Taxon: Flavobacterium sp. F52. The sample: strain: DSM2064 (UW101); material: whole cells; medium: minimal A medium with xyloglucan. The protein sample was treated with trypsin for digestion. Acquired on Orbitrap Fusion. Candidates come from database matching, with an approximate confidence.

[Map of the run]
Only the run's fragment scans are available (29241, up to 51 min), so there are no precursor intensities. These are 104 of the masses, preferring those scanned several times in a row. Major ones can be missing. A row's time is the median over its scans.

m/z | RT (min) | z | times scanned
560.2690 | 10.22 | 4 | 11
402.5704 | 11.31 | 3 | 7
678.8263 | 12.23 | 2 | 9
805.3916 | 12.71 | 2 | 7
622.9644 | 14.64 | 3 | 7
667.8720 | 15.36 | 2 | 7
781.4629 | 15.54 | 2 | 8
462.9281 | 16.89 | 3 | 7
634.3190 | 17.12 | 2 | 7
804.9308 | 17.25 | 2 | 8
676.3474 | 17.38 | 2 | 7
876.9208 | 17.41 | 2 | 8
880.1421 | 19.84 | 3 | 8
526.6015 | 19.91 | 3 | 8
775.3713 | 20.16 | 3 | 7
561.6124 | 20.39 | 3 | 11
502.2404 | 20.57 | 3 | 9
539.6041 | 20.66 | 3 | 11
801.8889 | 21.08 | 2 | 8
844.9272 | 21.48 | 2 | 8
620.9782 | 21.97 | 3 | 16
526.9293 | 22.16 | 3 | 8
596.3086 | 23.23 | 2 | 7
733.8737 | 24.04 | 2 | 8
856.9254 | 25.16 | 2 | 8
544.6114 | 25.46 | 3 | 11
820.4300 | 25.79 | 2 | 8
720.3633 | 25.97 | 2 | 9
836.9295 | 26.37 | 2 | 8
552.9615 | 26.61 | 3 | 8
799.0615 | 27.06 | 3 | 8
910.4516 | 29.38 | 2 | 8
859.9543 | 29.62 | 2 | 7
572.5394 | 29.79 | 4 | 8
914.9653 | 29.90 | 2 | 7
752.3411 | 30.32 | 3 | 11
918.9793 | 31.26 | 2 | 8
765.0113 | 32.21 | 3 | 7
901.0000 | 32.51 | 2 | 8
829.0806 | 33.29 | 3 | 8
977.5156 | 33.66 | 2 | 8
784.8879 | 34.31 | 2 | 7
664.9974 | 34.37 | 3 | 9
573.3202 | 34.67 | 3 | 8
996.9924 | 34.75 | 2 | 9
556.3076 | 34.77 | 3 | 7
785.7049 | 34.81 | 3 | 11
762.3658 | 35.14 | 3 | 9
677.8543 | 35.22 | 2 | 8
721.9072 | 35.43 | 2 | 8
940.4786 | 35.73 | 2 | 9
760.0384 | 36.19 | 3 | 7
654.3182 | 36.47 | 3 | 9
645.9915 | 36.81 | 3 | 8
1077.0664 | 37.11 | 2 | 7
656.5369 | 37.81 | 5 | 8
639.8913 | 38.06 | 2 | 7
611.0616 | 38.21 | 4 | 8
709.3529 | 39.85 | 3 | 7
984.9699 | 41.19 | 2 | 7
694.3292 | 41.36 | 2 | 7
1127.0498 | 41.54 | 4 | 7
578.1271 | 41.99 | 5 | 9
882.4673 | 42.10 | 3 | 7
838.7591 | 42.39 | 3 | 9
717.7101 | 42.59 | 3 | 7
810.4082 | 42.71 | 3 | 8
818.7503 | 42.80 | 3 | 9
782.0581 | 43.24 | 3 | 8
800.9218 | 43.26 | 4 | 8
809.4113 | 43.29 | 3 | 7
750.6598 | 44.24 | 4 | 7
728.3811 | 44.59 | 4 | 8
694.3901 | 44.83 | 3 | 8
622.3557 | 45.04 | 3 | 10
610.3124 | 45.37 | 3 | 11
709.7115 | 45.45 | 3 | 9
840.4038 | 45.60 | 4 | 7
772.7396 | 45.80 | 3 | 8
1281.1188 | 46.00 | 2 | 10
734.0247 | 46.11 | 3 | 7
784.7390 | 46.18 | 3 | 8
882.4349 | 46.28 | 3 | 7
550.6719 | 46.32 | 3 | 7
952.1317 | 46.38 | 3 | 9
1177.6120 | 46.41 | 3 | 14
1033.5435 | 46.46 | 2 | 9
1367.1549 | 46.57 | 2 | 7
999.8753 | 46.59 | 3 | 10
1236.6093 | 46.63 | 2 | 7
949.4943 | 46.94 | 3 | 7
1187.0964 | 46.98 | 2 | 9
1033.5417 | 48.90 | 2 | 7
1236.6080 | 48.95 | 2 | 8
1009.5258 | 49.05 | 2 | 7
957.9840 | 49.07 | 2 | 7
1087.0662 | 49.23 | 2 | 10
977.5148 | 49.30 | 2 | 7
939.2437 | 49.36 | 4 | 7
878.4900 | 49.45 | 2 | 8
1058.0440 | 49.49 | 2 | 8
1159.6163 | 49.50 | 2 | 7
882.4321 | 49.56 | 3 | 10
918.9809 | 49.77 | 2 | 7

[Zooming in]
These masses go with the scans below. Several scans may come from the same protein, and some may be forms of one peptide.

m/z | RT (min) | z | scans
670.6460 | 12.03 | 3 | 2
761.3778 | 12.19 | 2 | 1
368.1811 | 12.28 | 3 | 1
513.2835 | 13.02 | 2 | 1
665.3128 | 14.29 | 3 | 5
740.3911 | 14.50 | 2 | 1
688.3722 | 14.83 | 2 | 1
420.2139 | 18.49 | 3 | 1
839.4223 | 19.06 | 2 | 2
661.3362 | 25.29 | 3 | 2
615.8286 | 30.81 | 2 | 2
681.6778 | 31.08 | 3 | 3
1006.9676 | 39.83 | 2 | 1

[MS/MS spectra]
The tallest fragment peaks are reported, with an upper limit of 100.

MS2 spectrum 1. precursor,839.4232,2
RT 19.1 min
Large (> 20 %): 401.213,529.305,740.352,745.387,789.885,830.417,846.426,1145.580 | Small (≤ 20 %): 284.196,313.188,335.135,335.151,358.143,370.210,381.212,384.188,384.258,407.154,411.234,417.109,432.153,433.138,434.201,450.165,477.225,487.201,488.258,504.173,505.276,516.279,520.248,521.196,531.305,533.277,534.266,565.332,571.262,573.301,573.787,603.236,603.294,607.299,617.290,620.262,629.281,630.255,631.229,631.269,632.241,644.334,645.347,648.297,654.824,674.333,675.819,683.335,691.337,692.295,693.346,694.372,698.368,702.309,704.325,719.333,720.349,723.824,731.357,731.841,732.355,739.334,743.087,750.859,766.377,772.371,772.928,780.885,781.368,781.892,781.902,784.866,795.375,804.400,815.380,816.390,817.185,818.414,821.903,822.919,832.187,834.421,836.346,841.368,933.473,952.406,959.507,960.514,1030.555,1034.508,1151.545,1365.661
First choice: VVNGYDAITTDKPER 99%
Fragment assignments:
b3: 313.188
internal NGY: 335.135
b4: 370.210
y3-NH3: 384.188
y3: 401.213
internal GYDA: 407.154
internal VNGY: 434.201
internal NGYD: 450.165
a5: 505.276
y4: 529.305
b5: 533.277
y10^2: 573.301
b6-NH3: 631.269
y5: 644.334
b6: 648.297
y11^2: 654.824
y12-H2O^2: 674.333
y12^2: 683.335
a7: 691.337
b7-NH3: 702.309
b7: 719.333
y13-H2O^2: 731.357
y13-NH3^2: 731.841
y13^2: 740.352
y6: 745.387
y14-H2O^2: 780.885
y14-NH3^2: 781.368
y14^2: 789.885
b8-NH3: 815.380
prec-H2O^2: 830.417
y7: 846.426
b9: 933.473
y8: 959.507
y8 13C: 960.514
y9: 1030.555
b10: 1034.508
y10: 1145.580
y12: 1365.661

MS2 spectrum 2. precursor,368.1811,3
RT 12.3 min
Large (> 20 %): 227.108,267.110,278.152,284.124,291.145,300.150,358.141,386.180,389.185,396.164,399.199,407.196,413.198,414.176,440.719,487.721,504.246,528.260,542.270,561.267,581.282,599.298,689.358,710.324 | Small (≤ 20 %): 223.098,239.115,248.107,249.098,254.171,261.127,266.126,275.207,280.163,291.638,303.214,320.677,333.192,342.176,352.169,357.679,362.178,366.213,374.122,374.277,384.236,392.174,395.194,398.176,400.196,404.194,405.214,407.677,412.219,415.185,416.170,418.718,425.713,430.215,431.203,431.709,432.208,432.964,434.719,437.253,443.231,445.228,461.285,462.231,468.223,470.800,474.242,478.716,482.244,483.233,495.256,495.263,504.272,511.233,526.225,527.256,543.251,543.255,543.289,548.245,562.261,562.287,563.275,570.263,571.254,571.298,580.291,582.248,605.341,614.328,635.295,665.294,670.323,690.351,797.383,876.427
First choice: HEFKGPEMK 99%
Fragment assignments:
a2: 239.115
b2-H2O: 249.098
y2-NH3: 261.127
b2: 267.110
y2: 278.152
internal GPE: 284.124
b5-H2O^2: 291.145
b5-NH3^2: 291.638
b5^2: 300.150
internal FKG: 333.192
internal PEM: 358.141
prec-H2O^3: 362.178
a3: 386.180
y3-H2O: 389.185
b3-H2O: 396.164
b7-H2O^2: 404.194
internal EFK: 405.214
y3: 407.196
internal KGPE: 412.219
b7^2: 413.198
b3: 414.176
y7^2: 418.718
internal EFKG: 462.231
b8^2: 478.716
y4: 504.246
b4: 542.270
y5-H2O: 543.255
y5: 561.267
a5: 571.298
b5-H2O: 581.282
b5: 599.298
y6: 689.358

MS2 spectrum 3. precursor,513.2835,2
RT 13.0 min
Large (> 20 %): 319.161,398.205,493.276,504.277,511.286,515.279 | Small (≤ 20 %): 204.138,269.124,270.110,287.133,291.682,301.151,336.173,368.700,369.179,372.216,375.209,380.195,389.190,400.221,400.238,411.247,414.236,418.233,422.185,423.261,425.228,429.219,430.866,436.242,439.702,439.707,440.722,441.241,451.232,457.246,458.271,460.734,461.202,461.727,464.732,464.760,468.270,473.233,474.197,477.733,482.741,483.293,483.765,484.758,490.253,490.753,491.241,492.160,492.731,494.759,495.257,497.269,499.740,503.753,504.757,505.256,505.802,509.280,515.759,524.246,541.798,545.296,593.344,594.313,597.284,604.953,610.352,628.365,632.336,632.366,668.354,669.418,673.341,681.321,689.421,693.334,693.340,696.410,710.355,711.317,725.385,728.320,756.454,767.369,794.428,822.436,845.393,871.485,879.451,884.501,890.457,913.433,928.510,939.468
First choice: no peptide assigned

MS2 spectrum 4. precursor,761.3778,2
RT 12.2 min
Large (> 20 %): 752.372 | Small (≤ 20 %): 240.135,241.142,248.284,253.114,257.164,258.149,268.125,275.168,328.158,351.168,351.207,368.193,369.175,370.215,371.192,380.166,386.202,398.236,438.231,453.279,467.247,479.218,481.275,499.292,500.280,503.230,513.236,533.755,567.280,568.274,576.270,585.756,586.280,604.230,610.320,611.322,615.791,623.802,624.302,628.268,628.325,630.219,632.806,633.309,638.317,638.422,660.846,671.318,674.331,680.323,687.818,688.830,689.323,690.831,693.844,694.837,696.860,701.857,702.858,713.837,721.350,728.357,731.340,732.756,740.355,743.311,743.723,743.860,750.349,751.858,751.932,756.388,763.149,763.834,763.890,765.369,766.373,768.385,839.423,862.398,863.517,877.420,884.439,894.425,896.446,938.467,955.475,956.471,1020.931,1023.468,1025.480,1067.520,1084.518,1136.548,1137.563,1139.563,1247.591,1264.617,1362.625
First choice: EKQLEQQAEYQK 99%
Fragment assignments:
b2-H2O: 240.135
b2: 258.149
y2: 275.168
b3-H2O: 368.193
b3-NH3: 369.175
internal QLE: 371.192
b3: 386.202
y3: 438.231
b4-H2O: 481.275
b4: 499.292
y8-H2O^2: 503.230
b9-H2O^2: 533.755
y4: 567.280
b5-H2O: 610.320
b10-NH3^2: 615.791
y10-H2O^2: 623.802
b10^2: 624.302
b5: 628.325
y10^2: 632.806
y5: 638.317
y11^2: 696.860
prec-H2O^2: 752.372
b6: 756.388
y6: 766.373
y7-NH3: 877.420
b7: 884.439
y7: 894.425
b8-NH3: 938.467
b8: 955.475
b8 13C: 956.471
y8: 1023.468
b9-NH3: 1067.520
b9: 1084.518
y9: 1136.548
b10: 1247.591
y10: 1264.617

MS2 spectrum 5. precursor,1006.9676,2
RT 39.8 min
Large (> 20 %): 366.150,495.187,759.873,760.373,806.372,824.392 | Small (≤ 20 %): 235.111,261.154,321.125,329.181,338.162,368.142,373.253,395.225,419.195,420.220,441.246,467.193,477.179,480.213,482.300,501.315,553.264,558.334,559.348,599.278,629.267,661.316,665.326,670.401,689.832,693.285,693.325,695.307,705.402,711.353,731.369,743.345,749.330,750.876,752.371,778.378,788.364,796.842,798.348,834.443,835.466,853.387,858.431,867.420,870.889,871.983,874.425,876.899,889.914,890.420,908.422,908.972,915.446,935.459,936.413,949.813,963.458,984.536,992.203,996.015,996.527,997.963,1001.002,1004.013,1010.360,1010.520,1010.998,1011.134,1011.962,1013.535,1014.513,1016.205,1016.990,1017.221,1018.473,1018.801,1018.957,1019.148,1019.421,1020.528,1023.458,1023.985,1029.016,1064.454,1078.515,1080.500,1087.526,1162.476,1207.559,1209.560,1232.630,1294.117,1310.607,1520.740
First choice: SFMEPTIEEDEFGQVVR 99%
Fragment assignments:
b2: 235.111
b3: 366.150
y3: 373.253
a4: 467.193
b4-H2O: 477.179
b4: 495.187
y4: 501.315
y5: 558.334
b6: 693.285
y6: 705.402
y12^2: 711.353
y13-H2O^2: 750.876
y13^2: 759.873
y13^2 13C: 760.373
a7: 778.378
b7-H2O: 788.364
b7: 806.372
y14^2: 824.392
y7: 834.443
y15^2: 889.914
y15^2 13C: 890.420
y16^2: 963.458
prec-H2O^2: 997.963
b9: 1064.454
y9: 1078.515
y10: 1207.559

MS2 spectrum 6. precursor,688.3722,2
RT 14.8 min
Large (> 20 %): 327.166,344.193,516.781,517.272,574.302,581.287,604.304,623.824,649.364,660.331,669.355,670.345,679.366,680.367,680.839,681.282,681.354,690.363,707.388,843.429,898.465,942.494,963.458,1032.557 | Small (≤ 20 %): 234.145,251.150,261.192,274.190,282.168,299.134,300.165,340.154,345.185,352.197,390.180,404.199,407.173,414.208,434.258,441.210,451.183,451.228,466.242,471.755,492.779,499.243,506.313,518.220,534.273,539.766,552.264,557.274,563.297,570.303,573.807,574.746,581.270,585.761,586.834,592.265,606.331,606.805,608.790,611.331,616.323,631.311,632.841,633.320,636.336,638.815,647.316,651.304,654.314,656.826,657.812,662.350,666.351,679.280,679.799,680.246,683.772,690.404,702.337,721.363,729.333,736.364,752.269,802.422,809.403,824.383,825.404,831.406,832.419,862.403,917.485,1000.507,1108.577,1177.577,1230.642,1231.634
First choice: KTNPEVSSVSISK 99%
Fragment assignments:
y2: 234.145
b3-NH3: 327.166
b3: 344.193
y4: 434.258
b9^2: 471.755
y10^2: 516.781
b11-NH3^2: 563.297
y11^2: 573.807
b12-NH3^2: 606.805
b6: 669.355
prec-H2O^2: 679.366
y7-NH3: 690.363
y7: 707.388
b8-H2O: 825.404
b8: 843.429
y9-H2O: 917.485
b9: 942.494
y10: 1032.557
y12-NH3: 1230.642

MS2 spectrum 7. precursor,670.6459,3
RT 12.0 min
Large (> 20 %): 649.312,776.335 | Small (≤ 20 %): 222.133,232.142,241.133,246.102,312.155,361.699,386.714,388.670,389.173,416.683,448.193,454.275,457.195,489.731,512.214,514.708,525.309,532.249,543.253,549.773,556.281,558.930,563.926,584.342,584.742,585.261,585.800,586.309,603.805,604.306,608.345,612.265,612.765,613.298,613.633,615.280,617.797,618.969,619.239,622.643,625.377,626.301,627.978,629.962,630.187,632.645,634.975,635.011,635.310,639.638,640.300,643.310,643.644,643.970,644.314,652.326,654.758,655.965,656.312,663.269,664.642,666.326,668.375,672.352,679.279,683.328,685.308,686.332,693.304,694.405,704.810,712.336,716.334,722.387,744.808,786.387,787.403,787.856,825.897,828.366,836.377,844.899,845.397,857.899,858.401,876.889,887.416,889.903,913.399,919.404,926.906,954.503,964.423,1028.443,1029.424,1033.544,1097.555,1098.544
First choice: TRPVAM(ox)NPVDHPM(ox)GGGEGR 99%
Fragment assignments:
y2: 232.142
b2-NH3: 241.133
internal PVD: 312.155
y8^2: 388.670
y9-H2O^2: 448.193
b4: 454.275
y9^2: 457.195
y10^2: 514.708
b5: 525.309
y6: 532.249
b6-CH4SO: 608.345
y12^2: 612.765
y7-CH4SO: 615.280
b11^2: 617.797
prec-CH4SO^3: 649.312
prec-H2O^3: 664.642
b12^2: 666.326
b6: 672.352
y7: 679.279
internal PVDHPM(ox): 693.304
y8-CH4SO: 712.336
b7-CH4SO: 722.387
y8: 776.335
b7: 786.387
b15-H2O^2: 787.856
y16^2: 828.366
y17^2: 876.889
b17^2: 889.903
y9: 913.399
y10-CH4SO: 964.423
b10-CH4SO: 1033.544
b10: 1097.555

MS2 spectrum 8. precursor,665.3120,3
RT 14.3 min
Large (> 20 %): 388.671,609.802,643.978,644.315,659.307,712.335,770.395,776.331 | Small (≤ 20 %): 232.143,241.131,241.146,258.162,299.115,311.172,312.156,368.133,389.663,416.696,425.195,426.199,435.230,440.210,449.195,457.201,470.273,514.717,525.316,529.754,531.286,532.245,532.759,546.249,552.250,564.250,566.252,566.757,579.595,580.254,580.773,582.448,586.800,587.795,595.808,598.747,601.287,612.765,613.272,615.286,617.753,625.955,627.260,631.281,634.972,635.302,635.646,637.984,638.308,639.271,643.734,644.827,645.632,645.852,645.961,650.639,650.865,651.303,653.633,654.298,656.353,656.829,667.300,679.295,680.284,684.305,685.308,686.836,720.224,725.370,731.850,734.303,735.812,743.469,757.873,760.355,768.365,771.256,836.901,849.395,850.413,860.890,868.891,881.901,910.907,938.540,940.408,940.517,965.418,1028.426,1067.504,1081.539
Compared with scan 7, the neutral mass is about 16.00 Da lighter. The peaks in common include scan 7's y2, y6, y7, y8, y8^2, y9^2, y10^2 and y12^2. Moved by the same mass, divided by the ion's charge: that scan's b6 to 656.353, b7 to 770.395, b10 to 1081.539, b11^2 to 609.802, b17^2 to 881.901.
First choice: TRPVAMNPVDHPM(ox)GGGEGR 99%
Fragment assignments:
y2: 232.143
b2-NH3: 241.131
internal NPV: 311.172
internal PVD: 312.156
y8^2: 388.671
internal NPVD: 426.199
y9^2: 457.201
y10^2: 514.717
b5: 525.316
y6: 532.245
b10-NH3^2: 532.759
y11^2: 564.250
y17^3: 579.595
y12-CH4SO^2: 580.773
b11-NH3^2: 601.287
b11^2: 609.802
y12^2: 612.765
y7-CH4SO: 615.286
prec-CH4SO^3: 643.978
prec-CH4SO^3 13C: 644.315
b6: 656.353
prec-H2O^3: 659.307
y7: 679.295
y8-CH4SO: 712.335
b13^2: 731.850
b14^2: 760.355
b7: 770.395
y8: 776.331
y9-CH4SO: 849.395
b8-NH3: 850.413
y17^2: 868.891
b17^2: 881.901
y10: 1028.426
b10: 1081.539

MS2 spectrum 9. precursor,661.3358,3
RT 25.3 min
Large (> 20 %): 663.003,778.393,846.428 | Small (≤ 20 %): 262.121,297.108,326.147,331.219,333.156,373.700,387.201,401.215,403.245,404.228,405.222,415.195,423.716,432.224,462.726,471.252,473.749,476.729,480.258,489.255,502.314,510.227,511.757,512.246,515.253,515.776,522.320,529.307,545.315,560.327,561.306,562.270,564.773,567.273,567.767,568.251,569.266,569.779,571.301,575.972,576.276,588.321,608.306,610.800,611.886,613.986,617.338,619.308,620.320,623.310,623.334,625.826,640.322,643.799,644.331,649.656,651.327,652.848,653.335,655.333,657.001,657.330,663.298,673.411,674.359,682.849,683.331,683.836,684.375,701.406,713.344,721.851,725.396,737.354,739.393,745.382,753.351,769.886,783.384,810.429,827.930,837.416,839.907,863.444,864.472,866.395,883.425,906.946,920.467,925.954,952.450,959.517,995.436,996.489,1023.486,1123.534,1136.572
Relative to scan 1, the neutral mass is about 304.15 Da heavier. Shared peaks include that scan's y3, y4, y5, y6, y7, y8 and y12^2. Shifted by that mass: scan 1's b3 to 617.338 (b5 here), b4 to 674.359 (b6 here), b5 to 837.416 (b7 here), b6 to 952.450 (b8 here), b7 to 1023.486 (b9 here).
First choice: FRVVN(deam)GYDAITTDKPER 95%
Fragment assignments:
y3: 401.215
b3: 403.245
y7^2: 423.716
y8-H2O^2: 471.252
b8^2: 476.729
y8^2: 480.258
b4: 502.314
b9^2: 512.246
y9^2: 515.776
y4: 529.307
y10-NH3^2: 564.773
b11-NH3^2: 610.800
b5: 617.338
b11^2: 619.308
y5: 644.331
prec-H2O^3: 655.333
b6-NH3: 657.330
b6: 674.359
y12^2: 683.331
y12^2 13C: 683.836
y6: 745.382
b7: 837.416
y15^2: 839.907
y7: 846.428
b8: 952.450
y8: 959.517
b9: 1023.486
b10: 1136.572

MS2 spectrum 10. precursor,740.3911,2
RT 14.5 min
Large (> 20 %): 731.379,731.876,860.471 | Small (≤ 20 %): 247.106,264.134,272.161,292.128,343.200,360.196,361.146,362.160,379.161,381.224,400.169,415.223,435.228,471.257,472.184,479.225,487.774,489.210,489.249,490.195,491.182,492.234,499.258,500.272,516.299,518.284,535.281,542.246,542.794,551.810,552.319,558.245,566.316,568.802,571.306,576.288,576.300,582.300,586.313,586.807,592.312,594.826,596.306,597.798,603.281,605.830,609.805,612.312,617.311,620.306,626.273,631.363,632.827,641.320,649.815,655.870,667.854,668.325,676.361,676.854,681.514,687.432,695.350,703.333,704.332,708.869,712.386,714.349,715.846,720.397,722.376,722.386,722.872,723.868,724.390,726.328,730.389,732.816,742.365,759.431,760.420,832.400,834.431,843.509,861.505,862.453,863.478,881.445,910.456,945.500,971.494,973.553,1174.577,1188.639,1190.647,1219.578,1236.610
First choice: QYSQLTQIHHPK 90%
Fragment assignments:
a2: 264.134
b2: 292.128
internal QLT: 343.200
b3-H2O: 361.146
b3: 379.161
y3: 381.224
internal QLTQ: 471.257
b4-H2O: 489.210
b4-NH3: 490.195
y4-H2O: 500.272
y4: 518.284
y9-NH3^2: 542.794
y10-NH3^2: 586.313
a5: 592.312
y10^2: 594.826
b5-NH3: 603.281
b10-H2O^2: 609.805
b5: 620.306
y5: 631.363
y11-NH3^2: 667.854
y11^2: 676.361
b6-H2O: 703.333
b6-NH3: 704.332
prec-H2O^2: 731.379
prec-NH3^2: 731.876
y6: 759.431
y7: 860.471
y8: 973.553
y10: 1188.639
b10-NH3: 1219.578
b10: 1236.610

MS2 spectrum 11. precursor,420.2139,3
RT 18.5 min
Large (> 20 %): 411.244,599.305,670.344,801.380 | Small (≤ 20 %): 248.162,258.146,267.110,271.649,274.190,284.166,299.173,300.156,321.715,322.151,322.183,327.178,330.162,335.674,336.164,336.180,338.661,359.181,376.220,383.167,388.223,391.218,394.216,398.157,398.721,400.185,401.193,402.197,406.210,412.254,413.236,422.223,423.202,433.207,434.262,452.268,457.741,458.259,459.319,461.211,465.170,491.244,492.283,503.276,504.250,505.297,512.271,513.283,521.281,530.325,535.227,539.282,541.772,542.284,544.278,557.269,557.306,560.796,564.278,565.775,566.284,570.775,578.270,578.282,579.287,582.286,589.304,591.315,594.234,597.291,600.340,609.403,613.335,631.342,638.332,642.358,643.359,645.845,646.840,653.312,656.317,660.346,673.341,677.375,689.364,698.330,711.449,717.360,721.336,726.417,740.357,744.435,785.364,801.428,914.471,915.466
First choice: KTDLMAGMHVR 90%
Fragment assignments:
y4^2: 271.649
y2: 274.190
y5^2: 300.156
internal TDL: 330.162
y6^2: 335.674
b7^2: 359.181
y3-NH3: 394.216
y7^2: 401.193
y3: 411.244
y8^2: 457.741
b4: 458.259
y4: 542.284
y10-NH3^2: 557.269
y10^2: 565.775
y5-NH3: 582.286
b5: 589.304
y5: 599.305
y6-NH3: 653.312
b6: 660.346
y6: 670.344
a7: 689.364
b7: 717.360
y7: 801.380
y8: 914.471

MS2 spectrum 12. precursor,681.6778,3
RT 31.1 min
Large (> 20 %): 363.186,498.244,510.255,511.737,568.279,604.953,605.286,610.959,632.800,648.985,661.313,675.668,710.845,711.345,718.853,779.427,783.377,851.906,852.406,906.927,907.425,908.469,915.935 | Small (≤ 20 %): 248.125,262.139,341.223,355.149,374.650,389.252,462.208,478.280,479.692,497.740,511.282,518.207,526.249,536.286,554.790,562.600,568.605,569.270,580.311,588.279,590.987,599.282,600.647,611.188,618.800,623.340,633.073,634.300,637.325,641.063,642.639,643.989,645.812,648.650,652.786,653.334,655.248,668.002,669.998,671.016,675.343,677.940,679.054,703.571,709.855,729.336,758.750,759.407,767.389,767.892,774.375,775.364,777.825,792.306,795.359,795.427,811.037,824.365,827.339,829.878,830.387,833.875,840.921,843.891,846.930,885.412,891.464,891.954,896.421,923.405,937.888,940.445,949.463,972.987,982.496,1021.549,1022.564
First choice: VIQHEYDHIEGVLFTDK 99%
Fragment assignments:
y2: 262.139
y3: 363.186
b4: 478.280
y4: 510.255
y9^2: 511.282
b8^2: 511.737
b9^2: 568.279
y15^3: 610.959
y5: 623.340
b10^2: 632.800
y11^2: 637.325
y16^3: 648.650
b11^2: 661.313
prec-H2O^3: 675.668
y12-H2O^2: 709.855
b12^2: 710.845
b12^2 13C: 711.345
y12^2: 718.853
b13^2: 767.389
b13^2 13C: 767.892
y13-H2O^2: 774.375
y7: 779.427
y13^2: 783.377
b14^2: 840.921
y14^2: 851.906
y14^2 13C: 852.406
b7: 885.412
y15-H2O^2: 906.927
y15-NH3^2: 907.425
y8: 908.469
y15^2: 915.935
b16-NH3^2: 940.445
y9: 1021.549

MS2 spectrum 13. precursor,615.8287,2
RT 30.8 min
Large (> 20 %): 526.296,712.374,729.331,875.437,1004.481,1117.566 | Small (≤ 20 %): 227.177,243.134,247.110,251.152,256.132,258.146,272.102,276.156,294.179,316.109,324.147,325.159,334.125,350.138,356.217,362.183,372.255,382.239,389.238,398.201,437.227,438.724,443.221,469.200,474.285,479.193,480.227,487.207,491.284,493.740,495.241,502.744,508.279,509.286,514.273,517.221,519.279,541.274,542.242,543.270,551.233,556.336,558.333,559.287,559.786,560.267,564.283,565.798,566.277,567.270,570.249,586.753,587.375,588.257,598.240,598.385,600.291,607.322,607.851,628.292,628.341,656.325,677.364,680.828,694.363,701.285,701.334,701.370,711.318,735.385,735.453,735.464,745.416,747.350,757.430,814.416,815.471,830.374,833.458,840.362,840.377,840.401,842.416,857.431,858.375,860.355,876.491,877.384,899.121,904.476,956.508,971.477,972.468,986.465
First choice: LLEYWHIEK 99%
Fragment assignments:
b2: 227.177
internal LE: 243.134
internal HI: 251.152
y2-H2O: 258.146
y2: 276.156
internal WH: 324.147
b3: 356.217
y3: 389.238
internal WHI: 437.227
internal EYW: 479.193
internal YWH: 487.207
a4: 491.284
y7-H2O^2: 493.740
y7^2: 502.744
b4: 519.279
y4: 526.296
y8^2: 559.287
y8^2 13C: 559.786
internal YWHI: 600.291
y5-H2O: 694.363
y5: 712.374
b6: 842.416
y6-H2O: 857.431
y6: 875.437
y7-H2O: 986.465
y7: 1004.481
y8: 1117.566

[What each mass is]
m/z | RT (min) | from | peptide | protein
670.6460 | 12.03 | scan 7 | TRPVAM(ox)NPVDHPM(ox)GGGEGR | rplB
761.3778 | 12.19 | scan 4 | EKQLEQQAEYQK | -
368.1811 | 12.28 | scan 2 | HEFKGPEMK | -
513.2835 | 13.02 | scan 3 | not assigned | -
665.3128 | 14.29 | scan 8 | TRPVAMNPVDHPM(ox)GGGEGR | rplB
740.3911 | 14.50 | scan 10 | QYSQLTQIHHPK | -
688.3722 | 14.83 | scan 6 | KTNPEVSSVSISK | -
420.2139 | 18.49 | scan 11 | KTDLMAGMHVR | -
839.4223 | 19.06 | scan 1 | VVNGYDAITTDKPER | rplB
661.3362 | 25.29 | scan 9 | FRVVN(deam)GYDAITTDKPER | rplB
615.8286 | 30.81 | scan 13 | LLEYWHIEK | -
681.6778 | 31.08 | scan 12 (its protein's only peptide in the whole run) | VIQHEYDHIEGVLFTDK | def (rests on one peptide)
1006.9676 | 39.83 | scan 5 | SFMEPTIEEDEFGQVVR | -

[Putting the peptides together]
- Scans 1, 7, 8 and 9: 3 peptides of Large ribosomal subunit protein uL2 (rplB, A0AAC9D0A3, Flavobacterium anhuiense). These scans cover residues 15-31 and 220-238 of its 274 residues.